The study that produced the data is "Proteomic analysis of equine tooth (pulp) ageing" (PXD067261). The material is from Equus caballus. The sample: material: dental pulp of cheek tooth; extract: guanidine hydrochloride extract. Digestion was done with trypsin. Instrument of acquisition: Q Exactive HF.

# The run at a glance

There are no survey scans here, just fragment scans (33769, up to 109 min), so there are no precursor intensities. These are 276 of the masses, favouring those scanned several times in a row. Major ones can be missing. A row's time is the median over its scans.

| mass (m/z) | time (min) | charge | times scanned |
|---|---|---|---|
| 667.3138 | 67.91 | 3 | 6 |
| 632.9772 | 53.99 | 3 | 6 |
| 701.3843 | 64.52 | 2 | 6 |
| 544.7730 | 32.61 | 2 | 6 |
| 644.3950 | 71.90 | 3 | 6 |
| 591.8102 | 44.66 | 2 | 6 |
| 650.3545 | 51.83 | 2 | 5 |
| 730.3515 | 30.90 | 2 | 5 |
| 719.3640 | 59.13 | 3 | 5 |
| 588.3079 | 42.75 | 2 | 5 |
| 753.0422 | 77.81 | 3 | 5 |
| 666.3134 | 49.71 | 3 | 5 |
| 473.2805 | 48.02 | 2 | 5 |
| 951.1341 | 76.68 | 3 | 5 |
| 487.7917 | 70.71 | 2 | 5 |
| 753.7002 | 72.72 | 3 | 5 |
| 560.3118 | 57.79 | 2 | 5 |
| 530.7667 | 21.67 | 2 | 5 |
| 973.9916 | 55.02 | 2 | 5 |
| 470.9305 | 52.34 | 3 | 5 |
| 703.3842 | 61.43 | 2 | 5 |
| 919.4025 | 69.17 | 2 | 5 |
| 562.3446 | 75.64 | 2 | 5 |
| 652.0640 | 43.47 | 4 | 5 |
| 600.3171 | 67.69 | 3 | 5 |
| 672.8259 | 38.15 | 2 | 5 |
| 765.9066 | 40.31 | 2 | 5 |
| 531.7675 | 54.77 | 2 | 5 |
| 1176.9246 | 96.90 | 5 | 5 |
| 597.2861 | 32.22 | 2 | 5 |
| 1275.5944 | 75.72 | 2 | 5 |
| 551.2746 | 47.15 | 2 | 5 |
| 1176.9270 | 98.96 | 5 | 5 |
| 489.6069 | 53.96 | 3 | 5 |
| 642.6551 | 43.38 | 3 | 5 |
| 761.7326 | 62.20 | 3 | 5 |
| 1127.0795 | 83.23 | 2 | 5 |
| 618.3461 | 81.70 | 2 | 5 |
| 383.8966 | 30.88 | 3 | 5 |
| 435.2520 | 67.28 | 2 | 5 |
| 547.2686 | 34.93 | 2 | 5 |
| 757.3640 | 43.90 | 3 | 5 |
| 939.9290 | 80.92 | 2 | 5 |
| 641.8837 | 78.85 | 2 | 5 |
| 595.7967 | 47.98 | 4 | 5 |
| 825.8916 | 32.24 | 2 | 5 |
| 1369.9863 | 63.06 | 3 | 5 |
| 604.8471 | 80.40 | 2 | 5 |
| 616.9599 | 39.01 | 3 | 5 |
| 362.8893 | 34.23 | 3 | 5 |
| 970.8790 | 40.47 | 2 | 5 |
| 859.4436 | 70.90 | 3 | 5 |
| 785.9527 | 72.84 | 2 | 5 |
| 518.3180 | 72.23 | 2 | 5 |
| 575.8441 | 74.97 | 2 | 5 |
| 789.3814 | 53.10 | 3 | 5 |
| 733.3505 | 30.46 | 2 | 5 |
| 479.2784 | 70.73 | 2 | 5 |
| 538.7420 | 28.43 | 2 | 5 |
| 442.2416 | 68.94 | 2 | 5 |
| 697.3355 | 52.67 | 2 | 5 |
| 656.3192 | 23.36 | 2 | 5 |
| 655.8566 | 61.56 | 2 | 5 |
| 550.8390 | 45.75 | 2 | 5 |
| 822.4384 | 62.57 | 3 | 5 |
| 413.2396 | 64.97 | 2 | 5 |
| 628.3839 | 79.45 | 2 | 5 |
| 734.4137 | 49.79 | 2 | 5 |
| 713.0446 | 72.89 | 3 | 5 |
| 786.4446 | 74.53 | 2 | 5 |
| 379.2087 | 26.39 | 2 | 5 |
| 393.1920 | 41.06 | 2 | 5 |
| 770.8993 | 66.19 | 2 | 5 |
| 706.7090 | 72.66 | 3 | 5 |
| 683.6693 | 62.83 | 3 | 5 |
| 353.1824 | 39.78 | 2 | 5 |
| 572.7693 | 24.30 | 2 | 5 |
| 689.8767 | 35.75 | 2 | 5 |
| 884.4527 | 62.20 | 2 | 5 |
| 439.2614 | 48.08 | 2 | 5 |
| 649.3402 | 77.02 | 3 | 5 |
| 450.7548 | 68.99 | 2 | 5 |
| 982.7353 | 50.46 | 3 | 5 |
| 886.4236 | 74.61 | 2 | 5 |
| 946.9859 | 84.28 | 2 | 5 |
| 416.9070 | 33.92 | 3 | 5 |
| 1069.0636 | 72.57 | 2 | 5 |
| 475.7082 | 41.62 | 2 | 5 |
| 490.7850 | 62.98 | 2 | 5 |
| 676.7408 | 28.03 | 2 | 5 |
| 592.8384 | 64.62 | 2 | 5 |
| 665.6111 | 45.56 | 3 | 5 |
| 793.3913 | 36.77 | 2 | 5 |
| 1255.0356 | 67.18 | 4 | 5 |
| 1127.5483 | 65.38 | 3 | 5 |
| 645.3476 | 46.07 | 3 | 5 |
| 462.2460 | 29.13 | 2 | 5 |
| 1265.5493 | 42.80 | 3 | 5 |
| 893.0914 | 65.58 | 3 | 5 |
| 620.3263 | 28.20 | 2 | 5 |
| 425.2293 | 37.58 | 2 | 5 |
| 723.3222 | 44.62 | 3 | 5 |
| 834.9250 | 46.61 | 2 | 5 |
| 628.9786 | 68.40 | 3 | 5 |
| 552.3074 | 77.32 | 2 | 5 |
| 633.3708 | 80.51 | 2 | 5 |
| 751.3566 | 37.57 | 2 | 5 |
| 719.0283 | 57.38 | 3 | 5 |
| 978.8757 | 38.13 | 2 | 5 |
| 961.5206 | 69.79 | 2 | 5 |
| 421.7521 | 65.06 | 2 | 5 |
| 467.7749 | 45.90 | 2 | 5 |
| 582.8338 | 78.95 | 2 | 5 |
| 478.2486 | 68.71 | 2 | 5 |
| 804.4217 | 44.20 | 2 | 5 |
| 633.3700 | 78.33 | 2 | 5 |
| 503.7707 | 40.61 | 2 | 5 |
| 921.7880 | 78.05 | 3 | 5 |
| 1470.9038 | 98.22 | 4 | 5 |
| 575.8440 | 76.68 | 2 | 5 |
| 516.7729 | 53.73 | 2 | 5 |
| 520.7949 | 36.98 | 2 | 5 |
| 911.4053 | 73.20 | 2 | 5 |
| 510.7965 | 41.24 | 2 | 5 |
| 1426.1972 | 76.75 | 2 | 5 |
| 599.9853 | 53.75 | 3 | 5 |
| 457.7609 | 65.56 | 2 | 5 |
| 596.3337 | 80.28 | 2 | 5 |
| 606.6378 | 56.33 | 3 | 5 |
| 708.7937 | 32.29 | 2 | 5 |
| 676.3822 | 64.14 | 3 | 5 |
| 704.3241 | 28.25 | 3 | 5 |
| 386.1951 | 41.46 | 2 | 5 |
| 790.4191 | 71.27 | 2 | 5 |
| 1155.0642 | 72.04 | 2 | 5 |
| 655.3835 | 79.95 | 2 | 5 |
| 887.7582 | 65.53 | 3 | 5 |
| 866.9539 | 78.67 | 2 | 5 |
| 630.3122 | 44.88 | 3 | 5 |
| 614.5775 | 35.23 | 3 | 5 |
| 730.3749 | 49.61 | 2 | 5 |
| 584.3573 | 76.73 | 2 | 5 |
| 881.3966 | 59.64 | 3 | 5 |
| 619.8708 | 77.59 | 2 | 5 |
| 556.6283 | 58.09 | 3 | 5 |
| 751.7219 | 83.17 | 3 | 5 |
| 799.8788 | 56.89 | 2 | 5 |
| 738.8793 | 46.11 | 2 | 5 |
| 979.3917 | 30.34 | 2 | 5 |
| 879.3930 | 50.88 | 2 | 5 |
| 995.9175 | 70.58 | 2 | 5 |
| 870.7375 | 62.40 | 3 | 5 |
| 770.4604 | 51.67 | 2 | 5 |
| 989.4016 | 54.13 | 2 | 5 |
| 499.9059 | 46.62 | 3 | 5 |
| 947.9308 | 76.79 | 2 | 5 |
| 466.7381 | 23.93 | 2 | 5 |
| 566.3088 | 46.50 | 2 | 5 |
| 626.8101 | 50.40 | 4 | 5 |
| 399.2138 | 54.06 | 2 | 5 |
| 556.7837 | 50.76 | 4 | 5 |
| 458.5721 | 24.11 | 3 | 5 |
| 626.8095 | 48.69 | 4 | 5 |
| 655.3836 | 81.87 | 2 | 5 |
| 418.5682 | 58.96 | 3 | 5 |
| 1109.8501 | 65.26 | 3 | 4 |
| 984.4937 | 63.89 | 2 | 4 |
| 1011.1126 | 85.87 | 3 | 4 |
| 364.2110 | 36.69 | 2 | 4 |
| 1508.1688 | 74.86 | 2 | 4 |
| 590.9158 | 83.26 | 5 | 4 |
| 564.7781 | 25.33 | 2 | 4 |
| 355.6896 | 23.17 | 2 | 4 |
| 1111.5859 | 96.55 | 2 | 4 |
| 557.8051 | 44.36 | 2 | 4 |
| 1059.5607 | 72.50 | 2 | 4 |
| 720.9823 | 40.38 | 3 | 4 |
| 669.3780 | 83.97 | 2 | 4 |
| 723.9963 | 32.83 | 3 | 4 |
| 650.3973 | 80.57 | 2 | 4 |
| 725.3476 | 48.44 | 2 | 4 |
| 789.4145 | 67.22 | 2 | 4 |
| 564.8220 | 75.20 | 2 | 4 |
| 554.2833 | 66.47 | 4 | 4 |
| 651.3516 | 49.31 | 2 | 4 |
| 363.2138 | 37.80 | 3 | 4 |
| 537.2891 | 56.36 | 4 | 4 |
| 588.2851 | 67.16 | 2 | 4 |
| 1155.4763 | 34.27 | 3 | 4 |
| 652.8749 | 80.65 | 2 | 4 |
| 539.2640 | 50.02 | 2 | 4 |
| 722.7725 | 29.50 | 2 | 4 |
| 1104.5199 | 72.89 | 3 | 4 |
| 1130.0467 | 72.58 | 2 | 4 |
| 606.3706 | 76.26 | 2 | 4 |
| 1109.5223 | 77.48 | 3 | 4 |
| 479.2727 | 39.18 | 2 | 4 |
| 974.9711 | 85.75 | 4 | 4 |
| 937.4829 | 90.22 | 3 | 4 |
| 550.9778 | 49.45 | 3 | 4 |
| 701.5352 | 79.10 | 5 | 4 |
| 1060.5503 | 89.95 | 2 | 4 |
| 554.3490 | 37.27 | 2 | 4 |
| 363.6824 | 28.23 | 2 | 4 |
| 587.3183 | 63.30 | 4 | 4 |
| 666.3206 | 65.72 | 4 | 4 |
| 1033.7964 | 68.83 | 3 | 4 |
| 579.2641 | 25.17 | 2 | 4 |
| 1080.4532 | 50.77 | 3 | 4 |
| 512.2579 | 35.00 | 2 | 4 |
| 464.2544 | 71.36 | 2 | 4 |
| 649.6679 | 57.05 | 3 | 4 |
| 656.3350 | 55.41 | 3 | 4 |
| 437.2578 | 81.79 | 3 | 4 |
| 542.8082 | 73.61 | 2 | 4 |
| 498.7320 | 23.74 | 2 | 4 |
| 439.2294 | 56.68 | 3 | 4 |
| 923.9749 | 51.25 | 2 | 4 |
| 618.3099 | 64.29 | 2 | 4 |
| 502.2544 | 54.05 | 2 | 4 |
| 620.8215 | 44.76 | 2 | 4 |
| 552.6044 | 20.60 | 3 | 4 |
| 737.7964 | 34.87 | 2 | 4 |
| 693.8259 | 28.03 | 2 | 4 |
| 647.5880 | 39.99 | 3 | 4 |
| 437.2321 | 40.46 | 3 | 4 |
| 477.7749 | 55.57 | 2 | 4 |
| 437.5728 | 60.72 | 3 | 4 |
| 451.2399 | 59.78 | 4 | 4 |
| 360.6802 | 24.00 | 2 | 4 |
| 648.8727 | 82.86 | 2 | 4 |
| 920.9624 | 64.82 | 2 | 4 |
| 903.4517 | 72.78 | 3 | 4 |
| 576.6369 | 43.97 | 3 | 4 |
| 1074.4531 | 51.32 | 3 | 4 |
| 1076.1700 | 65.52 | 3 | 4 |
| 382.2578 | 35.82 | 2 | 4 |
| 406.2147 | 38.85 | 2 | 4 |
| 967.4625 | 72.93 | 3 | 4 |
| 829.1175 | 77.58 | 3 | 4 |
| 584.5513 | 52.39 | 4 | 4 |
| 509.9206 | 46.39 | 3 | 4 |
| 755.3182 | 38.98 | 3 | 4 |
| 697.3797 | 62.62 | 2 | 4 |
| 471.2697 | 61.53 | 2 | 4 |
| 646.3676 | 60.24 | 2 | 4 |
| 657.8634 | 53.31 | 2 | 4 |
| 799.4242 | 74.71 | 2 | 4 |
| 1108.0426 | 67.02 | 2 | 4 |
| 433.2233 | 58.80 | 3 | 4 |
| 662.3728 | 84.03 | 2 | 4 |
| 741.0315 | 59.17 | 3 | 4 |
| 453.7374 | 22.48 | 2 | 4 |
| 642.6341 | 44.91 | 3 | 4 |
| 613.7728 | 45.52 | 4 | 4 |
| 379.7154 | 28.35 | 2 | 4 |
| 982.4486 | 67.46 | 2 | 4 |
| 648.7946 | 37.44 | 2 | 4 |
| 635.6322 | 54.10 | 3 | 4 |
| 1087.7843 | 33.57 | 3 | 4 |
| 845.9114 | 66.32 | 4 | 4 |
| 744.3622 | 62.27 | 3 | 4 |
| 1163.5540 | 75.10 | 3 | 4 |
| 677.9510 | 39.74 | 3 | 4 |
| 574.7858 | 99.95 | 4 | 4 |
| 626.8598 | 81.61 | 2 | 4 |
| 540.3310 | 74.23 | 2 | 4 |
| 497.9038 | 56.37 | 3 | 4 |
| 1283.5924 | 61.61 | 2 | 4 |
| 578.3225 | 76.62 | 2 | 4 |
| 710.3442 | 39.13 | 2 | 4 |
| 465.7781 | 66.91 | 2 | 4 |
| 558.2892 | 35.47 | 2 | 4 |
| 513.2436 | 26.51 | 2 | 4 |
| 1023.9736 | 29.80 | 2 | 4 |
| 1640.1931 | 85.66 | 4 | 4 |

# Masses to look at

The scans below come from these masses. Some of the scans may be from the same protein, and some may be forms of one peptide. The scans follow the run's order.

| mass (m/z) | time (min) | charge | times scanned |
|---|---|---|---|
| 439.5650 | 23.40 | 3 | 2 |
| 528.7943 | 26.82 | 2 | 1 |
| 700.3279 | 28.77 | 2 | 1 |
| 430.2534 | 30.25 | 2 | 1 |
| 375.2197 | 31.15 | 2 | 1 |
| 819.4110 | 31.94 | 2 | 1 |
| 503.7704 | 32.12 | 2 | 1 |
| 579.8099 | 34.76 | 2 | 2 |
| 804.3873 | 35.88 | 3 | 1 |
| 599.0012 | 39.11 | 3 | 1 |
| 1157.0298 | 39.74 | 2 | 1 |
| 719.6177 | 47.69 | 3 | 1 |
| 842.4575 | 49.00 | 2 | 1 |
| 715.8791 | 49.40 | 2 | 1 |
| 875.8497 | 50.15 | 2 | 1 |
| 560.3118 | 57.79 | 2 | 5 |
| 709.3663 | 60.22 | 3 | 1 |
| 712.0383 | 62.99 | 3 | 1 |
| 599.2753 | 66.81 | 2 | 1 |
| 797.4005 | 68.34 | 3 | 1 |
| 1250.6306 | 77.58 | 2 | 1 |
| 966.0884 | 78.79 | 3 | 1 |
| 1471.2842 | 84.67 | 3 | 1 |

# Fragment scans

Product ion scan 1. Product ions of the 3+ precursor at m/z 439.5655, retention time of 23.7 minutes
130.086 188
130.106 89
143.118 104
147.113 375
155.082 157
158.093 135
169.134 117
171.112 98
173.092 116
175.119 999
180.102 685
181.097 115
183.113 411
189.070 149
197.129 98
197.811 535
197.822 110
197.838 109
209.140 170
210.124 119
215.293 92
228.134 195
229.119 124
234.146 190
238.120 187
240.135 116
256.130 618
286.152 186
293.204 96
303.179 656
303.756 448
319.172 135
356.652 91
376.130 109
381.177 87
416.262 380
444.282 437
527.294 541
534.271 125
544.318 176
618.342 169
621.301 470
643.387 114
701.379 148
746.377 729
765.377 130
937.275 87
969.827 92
Call: AEKELSDQIQR
Confidence in the match: 99%
Could also be: none close
Protein: Ezrin (EZR, F7BPT4)
Peak labels:
175.119 y1
303.179 y2
416.262 y3
544.318 y4
746.377 y6
286.152 b5++
158.093 y1-NH3
527.294 y4-NH3
173.092 a2

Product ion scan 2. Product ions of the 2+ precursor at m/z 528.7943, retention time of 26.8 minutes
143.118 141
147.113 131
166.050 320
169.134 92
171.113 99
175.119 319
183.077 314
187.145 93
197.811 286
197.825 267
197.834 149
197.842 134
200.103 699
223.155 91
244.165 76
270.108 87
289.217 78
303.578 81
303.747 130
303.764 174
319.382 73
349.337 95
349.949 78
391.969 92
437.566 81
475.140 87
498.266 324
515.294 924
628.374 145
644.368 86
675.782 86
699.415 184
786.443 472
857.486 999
Call: AQASAIPVGSR
Confidence in the match: 99%
Could also be: none close
Protein: Tubulin folding cofactor B (TBCB, A0A9L0S381)
Peak labels:
175.119 y1
515.294 y5
628.374 y6
699.415 y7
786.443 y8
857.486 y9
200.103 b2
498.266 y5-NH3
183.077 b2-NH3

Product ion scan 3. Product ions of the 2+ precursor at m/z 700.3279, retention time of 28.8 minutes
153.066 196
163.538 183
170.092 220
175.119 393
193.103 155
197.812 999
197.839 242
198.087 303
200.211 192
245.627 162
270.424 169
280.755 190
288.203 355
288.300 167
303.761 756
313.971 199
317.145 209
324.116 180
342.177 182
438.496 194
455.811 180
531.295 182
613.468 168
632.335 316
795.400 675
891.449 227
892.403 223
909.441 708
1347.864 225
Call: QSSSTNYTNELR
Confidence in the match: 99%
Could also be: none close
Protein: LIM domain and actin binding 1 (LIMA1, F6R0Q5)
Peak labels:
175.119 y1
288.203 y2
632.335 y5
795.400 y6
909.441 y7
198.087 b2-H2O

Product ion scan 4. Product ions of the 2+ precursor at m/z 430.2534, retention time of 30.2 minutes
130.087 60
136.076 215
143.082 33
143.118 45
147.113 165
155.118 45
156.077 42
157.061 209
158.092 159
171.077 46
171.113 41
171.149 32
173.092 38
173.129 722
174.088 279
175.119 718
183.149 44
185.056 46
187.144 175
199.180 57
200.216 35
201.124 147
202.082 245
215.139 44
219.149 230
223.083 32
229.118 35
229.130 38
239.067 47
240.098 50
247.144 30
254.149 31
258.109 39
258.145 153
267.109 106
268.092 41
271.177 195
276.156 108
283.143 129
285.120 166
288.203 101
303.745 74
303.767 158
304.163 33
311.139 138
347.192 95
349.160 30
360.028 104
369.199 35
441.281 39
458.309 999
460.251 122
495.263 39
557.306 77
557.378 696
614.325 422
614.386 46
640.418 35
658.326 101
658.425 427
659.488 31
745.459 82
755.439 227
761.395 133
Call: NSTVGLIR
Confidence in the match: 99%
Could also be: none close
Protein: Enoyl-CoA hydratase, mitochondrial (ECHS1, A0A9L0TSX4)
Peak labels:
175.119 y1
288.203 y2
458.309 y4
557.378 y5
658.425 y6
745.459 y7
202.082 b2
158.092 y1-NH3
271.177 y2-NH3
441.281 y4-NH3
640.418 y6-H2O
185.056 b2-NH3
285.120 b3-H2O
174.088 a2
143.118 int. GL-CO
171.113 int. GL
173.129 int. TV-CO
201.124 int. TV
258.145 int. TVG
Probable second peptide in the scan: VFGPGVER, 2+, precursor 430.73. Ions: b2 247.144, y2 304.163, y4 460.251, b6 557.306, y6 614.325, y7 761.395

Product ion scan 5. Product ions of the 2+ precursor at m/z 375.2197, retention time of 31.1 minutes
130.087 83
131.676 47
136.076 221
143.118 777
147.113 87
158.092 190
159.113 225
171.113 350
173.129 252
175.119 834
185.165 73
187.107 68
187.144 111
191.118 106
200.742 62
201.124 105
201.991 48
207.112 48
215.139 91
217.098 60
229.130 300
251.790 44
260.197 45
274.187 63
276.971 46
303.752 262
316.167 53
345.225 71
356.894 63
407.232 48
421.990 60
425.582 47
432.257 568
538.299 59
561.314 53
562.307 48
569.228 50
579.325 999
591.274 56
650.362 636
Call: VAFSVAR
Confidence in the match: 85%
Could also be: none close
Protein: Large ribosomal subunit protein uL3 (RPL3, F6UUX5)
Peak labels:
175.119 y1
345.225 y3
432.257 y4
579.325 y5
650.362 y6
171.113 b2
158.092 y1-NH3
229.130 y2-NH3
561.314 y5-H2O
143.118 a2
159.113 int. SV-CO
187.107 int. SV

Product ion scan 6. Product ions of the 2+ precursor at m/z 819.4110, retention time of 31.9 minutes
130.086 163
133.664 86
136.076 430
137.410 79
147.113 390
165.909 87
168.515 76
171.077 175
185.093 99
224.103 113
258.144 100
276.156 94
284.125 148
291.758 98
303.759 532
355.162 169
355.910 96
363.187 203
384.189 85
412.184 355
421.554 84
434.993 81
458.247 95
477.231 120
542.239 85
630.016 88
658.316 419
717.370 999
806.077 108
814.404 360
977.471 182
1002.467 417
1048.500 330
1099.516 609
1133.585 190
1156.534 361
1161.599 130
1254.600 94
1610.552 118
Call: LRSEGDGVYALNSEK
Confidence in the match: 99%
Could also be: none close
Protein: Haptoglobin (LOC100067869, F6XWM5)
Peak labels:
147.113 y1
276.156 y2
363.187 y3
477.231 y4
658.316 b6
814.404 b8
977.471 b9
1048.500 b10
1161.599 b11
130.086 y1-NH3
258.144 y2-H2O
136.076 imm Y

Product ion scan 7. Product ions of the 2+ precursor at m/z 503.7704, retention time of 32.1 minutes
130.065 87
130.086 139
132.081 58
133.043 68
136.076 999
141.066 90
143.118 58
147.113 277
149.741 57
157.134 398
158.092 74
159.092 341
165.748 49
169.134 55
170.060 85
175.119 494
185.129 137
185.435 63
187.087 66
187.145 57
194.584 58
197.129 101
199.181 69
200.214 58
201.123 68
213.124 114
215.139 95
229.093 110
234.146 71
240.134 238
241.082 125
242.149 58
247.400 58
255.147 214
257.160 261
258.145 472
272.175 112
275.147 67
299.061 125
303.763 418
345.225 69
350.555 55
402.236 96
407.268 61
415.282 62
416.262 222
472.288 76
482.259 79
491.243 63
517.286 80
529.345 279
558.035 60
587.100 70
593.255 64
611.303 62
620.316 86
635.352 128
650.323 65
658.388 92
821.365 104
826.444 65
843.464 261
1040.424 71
Call: YGQELAAVR
Confidence in the match: 99%
Could also be: none close
Protein: Nuclear mitotic apparatus protein 1 (NUMA1, A0A9L0S6T0)
Peak labels:
175.119 y1
345.225 y3
416.262 y4
529.345 y5
658.388 y6
843.464 y8
158.092 y1-NH3
257.160 y2-NH3
826.444 y8-NH3
242.149 int. AAV
136.076 imm Y

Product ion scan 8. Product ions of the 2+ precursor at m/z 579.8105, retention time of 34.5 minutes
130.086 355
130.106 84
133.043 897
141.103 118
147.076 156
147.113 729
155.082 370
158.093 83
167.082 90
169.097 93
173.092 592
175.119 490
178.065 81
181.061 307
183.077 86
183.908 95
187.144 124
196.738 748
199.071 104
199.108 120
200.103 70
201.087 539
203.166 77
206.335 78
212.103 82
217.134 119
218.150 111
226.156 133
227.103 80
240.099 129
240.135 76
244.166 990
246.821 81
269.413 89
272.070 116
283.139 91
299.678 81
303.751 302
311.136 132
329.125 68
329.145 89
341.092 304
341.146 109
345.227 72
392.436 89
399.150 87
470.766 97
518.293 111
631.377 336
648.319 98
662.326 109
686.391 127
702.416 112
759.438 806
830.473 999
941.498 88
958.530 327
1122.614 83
Call: AEQAGALETLR
Confidence in the match: 99%
Could also be: none close
Protein: Nuclear mitotic apparatus protein 1 (NUMA1, A0A9L0S6T0)
Peak labels:
175.119 y1
518.293 y4
631.377 y5
702.416 y6
759.438 y7
830.473 y8
958.530 y9
201.087 b2
329.145 b3
158.093 y1-NH3
941.498 y9-NH3
470.766 y9-H2O++
183.077 b2-H2O
311.136 b3-H2O
173.092 a2
200.103 int. AGA

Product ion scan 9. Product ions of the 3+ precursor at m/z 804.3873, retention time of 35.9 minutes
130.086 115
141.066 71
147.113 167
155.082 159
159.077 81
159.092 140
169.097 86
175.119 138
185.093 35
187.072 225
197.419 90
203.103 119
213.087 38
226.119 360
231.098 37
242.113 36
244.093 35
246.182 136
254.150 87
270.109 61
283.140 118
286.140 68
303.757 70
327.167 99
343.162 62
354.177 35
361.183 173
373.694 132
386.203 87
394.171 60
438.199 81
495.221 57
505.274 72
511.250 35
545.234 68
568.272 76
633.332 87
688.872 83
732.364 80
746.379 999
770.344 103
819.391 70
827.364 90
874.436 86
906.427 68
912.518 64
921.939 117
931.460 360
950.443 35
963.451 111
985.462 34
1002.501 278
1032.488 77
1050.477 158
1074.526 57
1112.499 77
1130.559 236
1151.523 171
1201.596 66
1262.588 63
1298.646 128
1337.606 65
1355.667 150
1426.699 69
Call: NEELEELYLLERC[Carbamidomethyl]FPEAEK
Confidence in the match: 25%
Could also be: AESGPLRC[Carbamidomethyl]GGGARAAAGAEEHVC[Carbamidomethyl]K, 10%
The evidence is split between these peptides.
Protein: Dynein axonemal intermediate chain 7 (DNAI7, A0A9L0T9N0), if the peptide is right
Peak labels, assuming the first:
147.113 y1
963.451 y15++
244.093 b2
130.086 y1-NH3

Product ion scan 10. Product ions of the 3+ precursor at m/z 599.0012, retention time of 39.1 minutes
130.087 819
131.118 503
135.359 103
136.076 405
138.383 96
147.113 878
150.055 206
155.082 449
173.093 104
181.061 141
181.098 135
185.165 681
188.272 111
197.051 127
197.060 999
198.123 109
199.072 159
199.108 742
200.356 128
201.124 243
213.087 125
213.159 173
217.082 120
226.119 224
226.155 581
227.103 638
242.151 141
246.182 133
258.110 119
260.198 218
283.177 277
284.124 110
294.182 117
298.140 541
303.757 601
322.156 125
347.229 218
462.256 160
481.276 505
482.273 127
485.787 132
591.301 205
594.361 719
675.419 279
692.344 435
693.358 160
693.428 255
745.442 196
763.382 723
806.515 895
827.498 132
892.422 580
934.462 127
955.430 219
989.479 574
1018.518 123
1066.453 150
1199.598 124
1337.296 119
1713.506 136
Call: VLGPKPTLPEATEDTVK
Confidence in the match: 99%
Could also be: none close
Protein: Gelsolin (GSN, Q28372)
Peak labels:
147.113 y1
246.182 y2
347.229 y3
462.256 y4
591.301 y5
692.344 y6
763.382 y7
892.422 y8
989.479 y9
213.159 b2
693.428 b7
806.515 b8
130.087 y1-NH3
675.419 b7-H2O
185.165 a2
283.177 int. GPK
298.140 int. PEA

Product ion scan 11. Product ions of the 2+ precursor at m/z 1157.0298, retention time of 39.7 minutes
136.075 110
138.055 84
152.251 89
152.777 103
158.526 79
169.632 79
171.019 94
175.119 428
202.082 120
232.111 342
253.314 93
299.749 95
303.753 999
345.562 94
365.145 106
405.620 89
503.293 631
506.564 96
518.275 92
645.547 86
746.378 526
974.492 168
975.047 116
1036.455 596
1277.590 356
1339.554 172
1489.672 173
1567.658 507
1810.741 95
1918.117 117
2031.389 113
Call: SNYATMRPDSTDIDQDTINR
Confidence in the match: 90%
Could also be: none close
Protein: Collagen alpha-2(VI) chain (COL6A2, A0A9L0T114)
Peak labels:
175.119 y1
503.293 y4
746.378 y6
974.492 y8
1277.590 y11
1489.672 y13
202.082 b2
365.145 b3
1036.455 b9
1339.554 b12
1567.658 b14
1810.741 b16
136.075 imm Y

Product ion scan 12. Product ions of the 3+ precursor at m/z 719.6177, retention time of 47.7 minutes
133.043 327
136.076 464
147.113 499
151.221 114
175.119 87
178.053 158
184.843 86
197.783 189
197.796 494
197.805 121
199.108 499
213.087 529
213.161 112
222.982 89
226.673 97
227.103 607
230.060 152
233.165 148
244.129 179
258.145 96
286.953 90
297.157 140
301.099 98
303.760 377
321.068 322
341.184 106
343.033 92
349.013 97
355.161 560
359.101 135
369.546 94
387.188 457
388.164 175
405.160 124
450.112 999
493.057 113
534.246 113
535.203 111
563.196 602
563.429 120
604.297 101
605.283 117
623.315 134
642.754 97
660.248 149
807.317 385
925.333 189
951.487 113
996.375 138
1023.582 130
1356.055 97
Call: C[Carbamidomethyl]C[Carbamidomethyl]ELPFPEQAC[Carbamidomethyl]C[Carbamidomethyl]AEEEK
Confidence in the match: 99%
Could also be: none close
Protein: Extracellular matrix protein 1 (ECM1, F6QYS3)
Peak labels:
147.113 y1
534.246 y4
605.283 y5
925.333 y7
996.375 y8
321.068 b2
450.112 b3
563.196 b4
660.248 b5
807.317 b6
258.145 y2-H2O
387.188 y3-H2O
133.043 a1
535.203 a4
355.161 int. PEQ

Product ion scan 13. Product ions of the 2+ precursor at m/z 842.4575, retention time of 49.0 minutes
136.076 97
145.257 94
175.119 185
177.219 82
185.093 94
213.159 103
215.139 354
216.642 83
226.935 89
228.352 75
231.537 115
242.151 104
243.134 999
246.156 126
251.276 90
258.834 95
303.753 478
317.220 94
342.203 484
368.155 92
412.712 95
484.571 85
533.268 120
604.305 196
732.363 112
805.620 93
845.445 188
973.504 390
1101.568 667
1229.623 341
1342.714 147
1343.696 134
Call: LEVLQQQLQAASEAR
Confidence in the match: 99%
Could also be: none close
Protein: Nuclear mitotic apparatus protein 1 (NUMA1, A0A9L0S6T0)
Peak labels:
175.119 y1
246.156 y2
533.268 y5
604.305 y6
732.363 y7
845.445 y8
973.504 y9
1101.568 y10
1229.623 y11
1342.714 y12
243.134 b2
342.203 b3
215.139 a2
213.159 int. VL
242.151 int. LQ

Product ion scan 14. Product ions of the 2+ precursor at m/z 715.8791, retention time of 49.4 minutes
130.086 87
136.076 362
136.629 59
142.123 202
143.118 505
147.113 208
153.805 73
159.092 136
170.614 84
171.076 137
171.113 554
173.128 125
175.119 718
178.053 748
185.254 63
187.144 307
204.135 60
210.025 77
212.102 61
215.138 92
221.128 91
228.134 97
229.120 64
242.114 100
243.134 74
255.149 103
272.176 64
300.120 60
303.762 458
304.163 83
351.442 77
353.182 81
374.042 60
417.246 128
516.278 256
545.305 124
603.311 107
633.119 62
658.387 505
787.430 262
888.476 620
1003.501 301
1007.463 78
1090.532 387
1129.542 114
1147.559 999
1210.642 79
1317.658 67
Call: LGLGSDTELQIER
Confidence in the match: 99%
Could also be: none close
Protein: peptidylprolyl isomerase (FKBP9, F7CXW7)
Peak labels:
175.119 y1
304.163 y2
417.246 y3
545.305 y4
658.387 y5
787.430 y6
888.476 y7
1003.501 y8
1090.532 y9
1147.559 y10
1317.658 y12
171.113 b2
1129.542 y10-H2O
143.118 a2
215.138 int. EL-CO
228.134 int. GLG
243.134 int. EL

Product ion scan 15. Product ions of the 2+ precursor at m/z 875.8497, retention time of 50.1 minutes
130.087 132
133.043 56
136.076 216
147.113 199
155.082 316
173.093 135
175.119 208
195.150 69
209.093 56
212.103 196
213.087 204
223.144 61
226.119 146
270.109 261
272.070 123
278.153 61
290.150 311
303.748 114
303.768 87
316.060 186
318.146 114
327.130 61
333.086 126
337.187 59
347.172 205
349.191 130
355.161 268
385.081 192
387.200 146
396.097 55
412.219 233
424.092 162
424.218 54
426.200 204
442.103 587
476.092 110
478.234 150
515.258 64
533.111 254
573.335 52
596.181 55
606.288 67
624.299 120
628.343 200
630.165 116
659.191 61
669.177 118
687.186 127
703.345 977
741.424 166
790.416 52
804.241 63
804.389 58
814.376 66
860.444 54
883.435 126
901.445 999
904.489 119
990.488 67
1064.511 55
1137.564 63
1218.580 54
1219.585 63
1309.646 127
Call: unidentified

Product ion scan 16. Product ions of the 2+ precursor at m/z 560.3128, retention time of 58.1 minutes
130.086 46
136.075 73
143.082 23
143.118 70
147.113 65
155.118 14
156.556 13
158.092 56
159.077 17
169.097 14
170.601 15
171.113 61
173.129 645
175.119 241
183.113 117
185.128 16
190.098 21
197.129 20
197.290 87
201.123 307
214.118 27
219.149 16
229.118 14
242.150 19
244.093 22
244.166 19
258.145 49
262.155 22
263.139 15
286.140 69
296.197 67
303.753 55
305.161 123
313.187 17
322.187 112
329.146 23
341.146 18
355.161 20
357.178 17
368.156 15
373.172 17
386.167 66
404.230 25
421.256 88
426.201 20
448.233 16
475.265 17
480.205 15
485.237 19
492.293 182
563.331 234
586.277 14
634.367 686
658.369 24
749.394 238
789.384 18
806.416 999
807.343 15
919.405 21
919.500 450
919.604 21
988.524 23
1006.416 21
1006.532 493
Call: ISLGDAAAVFR
Confidence in the match: 99%
Could also be: none close
Protein: Collagen alpha-2(VI) chain (COL6A2, A0A9L0T114)
Peak labels:
175.119 y1
322.187 y2
421.256 y3
492.293 y4
563.331 y5
634.367 y6
749.394 y7
806.416 y8
919.500 y9
1006.532 y10
201.123 b2
158.092 y1-NH3
305.161 y2-NH3
404.230 y3-NH3
475.265 y4-NH3
789.384 y8-NH3
988.524 y10-H2O
183.113 b2-H2O
296.197 b3-H2O
173.129 a2
143.082 int. AA
143.118 int. LG-CO
171.113 int. LG
214.118 int. AAA
242.150 int. AAV
244.093 int. GDA
258.145 int. SLG
286.140 int. LGD
313.187 int. AAAV
329.146 int. DAAA
357.178 int. LGDA
373.172 int. SLGD

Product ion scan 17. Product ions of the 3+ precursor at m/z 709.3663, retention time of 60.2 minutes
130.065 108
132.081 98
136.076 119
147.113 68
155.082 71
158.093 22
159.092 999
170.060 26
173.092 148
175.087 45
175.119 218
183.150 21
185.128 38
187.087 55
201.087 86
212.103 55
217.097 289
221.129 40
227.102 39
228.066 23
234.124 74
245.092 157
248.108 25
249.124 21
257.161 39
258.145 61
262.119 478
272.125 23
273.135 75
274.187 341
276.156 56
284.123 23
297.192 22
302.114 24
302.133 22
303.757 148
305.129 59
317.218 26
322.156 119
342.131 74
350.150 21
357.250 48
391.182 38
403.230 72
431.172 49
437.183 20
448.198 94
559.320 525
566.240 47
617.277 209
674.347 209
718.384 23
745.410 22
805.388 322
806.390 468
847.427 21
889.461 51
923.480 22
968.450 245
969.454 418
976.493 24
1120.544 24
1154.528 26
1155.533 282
Call: IAWPPPTELGSSGSGLEEGIK via the M+1 peak
Confidence in the match: 60%
Could also be: none close
Protein: LIM domain and actin binding 1 (LIMA1, F6R0Q5), if the peptide is right
Peak labels:
147.113 y1
317.218 y3
745.410 y7
889.461 y9
976.493 y10
1120.544 y12
185.128 b2
159.092 imm W

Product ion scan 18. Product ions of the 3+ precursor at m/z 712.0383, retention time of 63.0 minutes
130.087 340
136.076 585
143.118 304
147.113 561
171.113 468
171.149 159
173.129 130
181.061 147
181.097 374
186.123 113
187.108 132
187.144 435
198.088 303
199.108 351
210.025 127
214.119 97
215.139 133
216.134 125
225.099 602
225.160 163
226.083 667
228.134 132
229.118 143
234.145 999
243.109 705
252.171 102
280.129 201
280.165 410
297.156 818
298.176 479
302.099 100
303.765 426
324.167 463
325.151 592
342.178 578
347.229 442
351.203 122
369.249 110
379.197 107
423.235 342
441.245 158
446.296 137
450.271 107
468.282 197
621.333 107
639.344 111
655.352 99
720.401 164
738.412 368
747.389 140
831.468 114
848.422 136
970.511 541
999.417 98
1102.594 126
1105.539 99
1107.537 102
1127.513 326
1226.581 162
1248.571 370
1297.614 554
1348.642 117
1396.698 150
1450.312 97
Call: QNVVPTVVAVGSDVDADVLSK and a sodium ion in place of a proton (+21.982 Da), position not fixed by the fragments
Confidence in the match: 90%
Could also be: none close
Protein: Collagen alpha-2(VI) chain (COL6A2, A0A9L0T114)
Peak labels:
147.113 y1
234.145 y2
347.229 y3
446.296 y4
747.389 y7
1127.513 y11
1226.581 y12
1297.614 y13
1396.698 y14
243.109 b2
342.178 b3
441.245 b4
639.344 b6
738.412 b7
130.087 y1-NH3
216.134 y2-H2O
215.139 y4-NH3++
225.099 b2-H2O
226.083 b2-NH3
324.167 b3-H2O
325.151 b3-NH3
423.235 b4-H2O
621.333 b6-H2O
720.401 b7-H2O
143.118 int. VA-CO
171.113 int. VA
181.097 int. PT-H2O
186.123 int. NV-CO
199.108 int. PT
214.119 int. NV
228.134 int. AVG
280.165 int. VPT-H2O
298.176 int. VPT
302.099 int. DAD
369.249 int. VVAV
468.282 int. PTVVA

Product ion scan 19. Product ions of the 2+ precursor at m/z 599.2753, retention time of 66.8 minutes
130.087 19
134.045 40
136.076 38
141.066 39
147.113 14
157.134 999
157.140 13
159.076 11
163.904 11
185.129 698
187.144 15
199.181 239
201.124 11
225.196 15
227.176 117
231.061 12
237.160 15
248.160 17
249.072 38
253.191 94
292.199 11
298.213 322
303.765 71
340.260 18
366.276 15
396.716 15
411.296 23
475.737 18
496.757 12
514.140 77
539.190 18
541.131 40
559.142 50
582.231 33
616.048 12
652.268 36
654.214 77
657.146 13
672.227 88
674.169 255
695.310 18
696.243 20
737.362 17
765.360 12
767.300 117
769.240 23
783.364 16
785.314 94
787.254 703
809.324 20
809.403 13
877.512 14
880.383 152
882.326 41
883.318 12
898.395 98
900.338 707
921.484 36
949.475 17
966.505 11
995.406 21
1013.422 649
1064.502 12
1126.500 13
Call: ALLLLC[Carbamidomethyl]GGEDD plus a sodium ion in place of a proton (+21.982 Da), site not determined
Confidence in the match: 90%
Could also be: none close
Protein: Annexin (ANXA5, A0A3Q2I5B6)
Peak labels:
134.045 y1
249.072 y2
514.140 y5
674.169 y6
787.254 y7
900.338 y8
1013.422 y9
1126.500 y10
185.129 b2
298.213 b3
411.296 b4
949.475 b9
1064.502 b10
231.061 y2-H2O
769.240 y7-H2O
882.326 y8-H2O
995.406 y9-H2O
157.134 a2
921.484 a9
199.181 int. LL-CO
227.176 int. LL
340.260 int. LLL

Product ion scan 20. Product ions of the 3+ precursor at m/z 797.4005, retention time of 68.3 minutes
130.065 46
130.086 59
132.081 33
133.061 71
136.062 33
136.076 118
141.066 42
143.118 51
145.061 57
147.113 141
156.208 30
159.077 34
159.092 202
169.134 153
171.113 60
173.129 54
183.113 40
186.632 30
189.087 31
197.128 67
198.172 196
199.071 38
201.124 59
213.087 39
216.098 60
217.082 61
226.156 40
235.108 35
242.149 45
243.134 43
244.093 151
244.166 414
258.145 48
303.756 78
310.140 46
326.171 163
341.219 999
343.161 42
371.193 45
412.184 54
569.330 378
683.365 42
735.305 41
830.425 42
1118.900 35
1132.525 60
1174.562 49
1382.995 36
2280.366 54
Call: AC[Carbamidomethyl]GLNFIDLM[Oxidation]VRQGNIDNPPK via the M+2 peak
Confidence in the match: 55%
Could also be: none close
Protein: Vesicle amine transport 1 like (VAT1L, F7BQE9), if the peptide is right
Peak labels:
147.113 y1
244.166 y2
341.219 y3
171.113 y3++
130.086 y1-NH3
226.156 y2-H2O
343.161 int. NID

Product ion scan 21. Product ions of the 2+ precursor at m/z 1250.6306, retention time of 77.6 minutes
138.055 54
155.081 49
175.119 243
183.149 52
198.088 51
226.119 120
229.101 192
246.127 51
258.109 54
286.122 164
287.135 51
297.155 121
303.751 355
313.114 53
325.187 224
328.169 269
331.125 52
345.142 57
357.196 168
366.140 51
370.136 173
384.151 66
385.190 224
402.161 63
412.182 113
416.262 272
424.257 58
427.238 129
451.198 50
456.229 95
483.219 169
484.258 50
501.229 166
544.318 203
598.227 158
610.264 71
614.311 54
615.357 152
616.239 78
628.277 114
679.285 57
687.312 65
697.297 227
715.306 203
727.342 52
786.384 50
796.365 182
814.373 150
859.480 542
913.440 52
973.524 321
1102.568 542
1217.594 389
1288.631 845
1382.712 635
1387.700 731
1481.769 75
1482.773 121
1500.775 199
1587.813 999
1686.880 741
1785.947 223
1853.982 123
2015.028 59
Call: VSN[Deamidated]GAGPMVVSLVADENPFAQGALR
Confidence in the match: 80%
Could also be: none close
Protein: Gelsolin (GSN, Q28372), if the peptide is right
Peak labels:
175.119 y1
416.262 y4
544.318 y5
615.357 y6
859.480 y8
973.524 y9
1102.568 y10
1217.594 y11
1288.631 y12
1387.700 y13
1500.775 y14
1587.813 y15
1686.880 y16
1785.947 y17
715.306 b8
814.373 b9
913.440 b10
1482.773 y14-H2O
412.182 b5-H2O
697.297 b8-H2O
796.365 b9-H2O
687.312 a8
786.384 a9
155.081 int. GP
226.119 int. AGP
229.101 int. PM
286.122 int. GPM
328.169 int. PMV
331.125 int. SN[Deamidated]GA
385.190 int. GPMV
427.238 int. PMVV

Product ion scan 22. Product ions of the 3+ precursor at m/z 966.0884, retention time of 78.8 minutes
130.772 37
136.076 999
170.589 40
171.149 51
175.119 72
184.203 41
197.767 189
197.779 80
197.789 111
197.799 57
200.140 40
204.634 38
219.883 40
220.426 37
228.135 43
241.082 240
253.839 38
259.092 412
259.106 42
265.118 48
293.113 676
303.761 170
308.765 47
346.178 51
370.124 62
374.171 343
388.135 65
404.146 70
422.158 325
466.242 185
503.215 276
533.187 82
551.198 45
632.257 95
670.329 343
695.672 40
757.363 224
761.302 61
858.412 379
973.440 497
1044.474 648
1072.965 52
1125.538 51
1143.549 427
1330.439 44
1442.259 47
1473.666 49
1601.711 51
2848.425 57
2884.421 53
Call: [Gln->pyro-Glu]-QVYEEEYGSNLEDDVVADTSGFYQR
Confidence in the match: 99%
Could also be: none close
Protein: Annexin (ANXA5, A0A3Q2I5B6)
Peak labels:
175.119 y1
466.242 y3
670.329 y5
757.363 y6
858.412 y7
973.440 y8
1044.474 y9
1143.549 y10
1601.711 y14
374.171 b3
503.215 b4
632.257 b5
761.302 b6
1125.538 y10-H2O
346.178 a3
200.140 int. NL-CO
228.135 int. NL
241.082 int. EE-H2O
259.092 int. EE
259.106 int. GSN
265.118 int. YE-CO
293.113 int. YE
370.124 int. EEE-H2O
388.135 int. EEE
404.146 int. YEE-H2O
422.158 int. YEE
551.198 int. YEEE
136.076 imm Y

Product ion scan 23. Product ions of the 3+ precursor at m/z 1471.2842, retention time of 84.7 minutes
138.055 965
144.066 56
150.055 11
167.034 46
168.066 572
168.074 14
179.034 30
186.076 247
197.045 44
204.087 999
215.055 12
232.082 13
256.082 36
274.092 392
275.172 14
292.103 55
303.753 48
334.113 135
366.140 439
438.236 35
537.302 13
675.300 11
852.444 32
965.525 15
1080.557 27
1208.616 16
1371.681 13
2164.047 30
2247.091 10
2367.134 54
Call: SITFN[Glycan:HexNAc5Hex4NeuAc2]ETYQDISEVVYGAK via the M+2 peak
Confidence in the match: 90%
Could also be: none close
Protein: Antithrombin-III (SERPINC1, A0A9L0S3J2)
Peak labels:
275.172 y3
438.236 y4
537.302 y5
852.444 y8
965.525 y9
1080.557 y10
1208.616 y11
1371.681 y12
675.300 b6-NH3
138.055 oxonium HexNAc fragment
144.066 oxonium HexNAc fragment
168.066 oxonium HexNAc-2H2O
186.076 oxonium HexNAc-H2O
204.087 oxonium HexNAc
274.092 oxonium NeuAc-H2O
292.103 oxonium NeuAc
366.140 oxonium HexHexNAc
2164.047 Y0
2367.134 Y1

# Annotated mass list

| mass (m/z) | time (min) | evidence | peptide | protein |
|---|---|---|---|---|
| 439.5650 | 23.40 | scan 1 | AEKELSDQIQR | EZR |
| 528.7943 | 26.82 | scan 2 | AQASAIPVGSR | TBCB |
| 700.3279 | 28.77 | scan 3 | QSSSTNYTNELR | LIMA1 |
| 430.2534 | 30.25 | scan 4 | NSTVGLIR | ECHS1 |
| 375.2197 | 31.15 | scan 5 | VAFSVAR | RPL3 |
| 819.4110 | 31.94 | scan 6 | LRSEGDGVYALNSEK | Haptoglobin (F6XWM5) |
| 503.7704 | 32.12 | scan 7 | YGQELAAVR | NUMA1 |
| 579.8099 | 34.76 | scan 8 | AEQAGALETLR | NUMA1 |
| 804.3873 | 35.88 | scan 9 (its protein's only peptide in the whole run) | NEELEELYLLERC[Carbamidomethyl]FPEAEK (only a guess) | DNAI7, if the peptide is right (rests on one peptide) |
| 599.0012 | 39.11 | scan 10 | VLGPKPTLPEATEDTVK | GSN |
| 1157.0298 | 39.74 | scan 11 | SNYATMRPDSTDIDQDTINR | COL6A2 |
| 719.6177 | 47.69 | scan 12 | C[Carbamidomethyl]C[Carbamidomethyl]ELPFPEQAC[Carbamidomethyl]C[Carbamidomethyl]AEEEK | ECM1 |
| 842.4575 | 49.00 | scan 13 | LEVLQQQLQAASEAR | NUMA1 |
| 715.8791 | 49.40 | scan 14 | LGLGSDTELQIER | FKBP9 |
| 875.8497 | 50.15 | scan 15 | unknown | - |
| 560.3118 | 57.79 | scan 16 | ISLGDAAAVFR | COL6A2 |
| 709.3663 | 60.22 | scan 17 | IAWPPPTELGSSGSGLEEGIK via the M+1 peak (uncertain) | LIMA1, if the peptide is right |
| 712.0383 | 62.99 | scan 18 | QNVVPTVVAVGSDVDADVLSK, carrying a sodium ion in place of a proton (+21.982 Da) at an undetermined site | COL6A2 |
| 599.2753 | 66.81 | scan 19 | ALLLLC[Carbamidomethyl]GGEDD with a sodium ion in place of a proton (+21.982 Da); the site is not settled | ANXA5 |
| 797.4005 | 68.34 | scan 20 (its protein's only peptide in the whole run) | AC[Carbamidomethyl]GLNFIDLM[Oxidation]VRQGNIDNPPK via the M+2 peak (uncertain) | VAT1L, if the peptide is right (rests on one peptide) |
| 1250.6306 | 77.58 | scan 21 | VSN[Deamidated]GAGPMVVSLVADENPFAQGALR (uncertain) | GSN, if the peptide is right |
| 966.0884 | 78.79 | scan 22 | [Gln->pyro-Glu]-QVYEEEYGSNLEDDVVADTSGFYQR | ANXA5 |
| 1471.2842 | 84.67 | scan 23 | SITFN[Glycan:HexNAc5Hex4NeuAc2]ETYQDISEVVYGAK via the M+2 peak | SERPINC1 |

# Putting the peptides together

- Scans 7, 8 and 13: 3 peptides of Nuclear mitotic apparatus protein 1 (NUMA1, A0A9L0S6T0). These scans cover residues 616-630, 1168-1178 and 1486-1494 of its 2161 residues.
- Scans 11, 16 and 18: 3 peptides of Collagen alpha-2(VI) chain (COL6A2, A0A9L0T114). These scans cover residues 209-228 and 962-993 of its 1014 residues.
- Scans 19 and 22: 2 peptides of Annexin (ANXA5, A0A3Q2I5B6). These scans cover residues 156-180 and 340-350 of its 350 residues.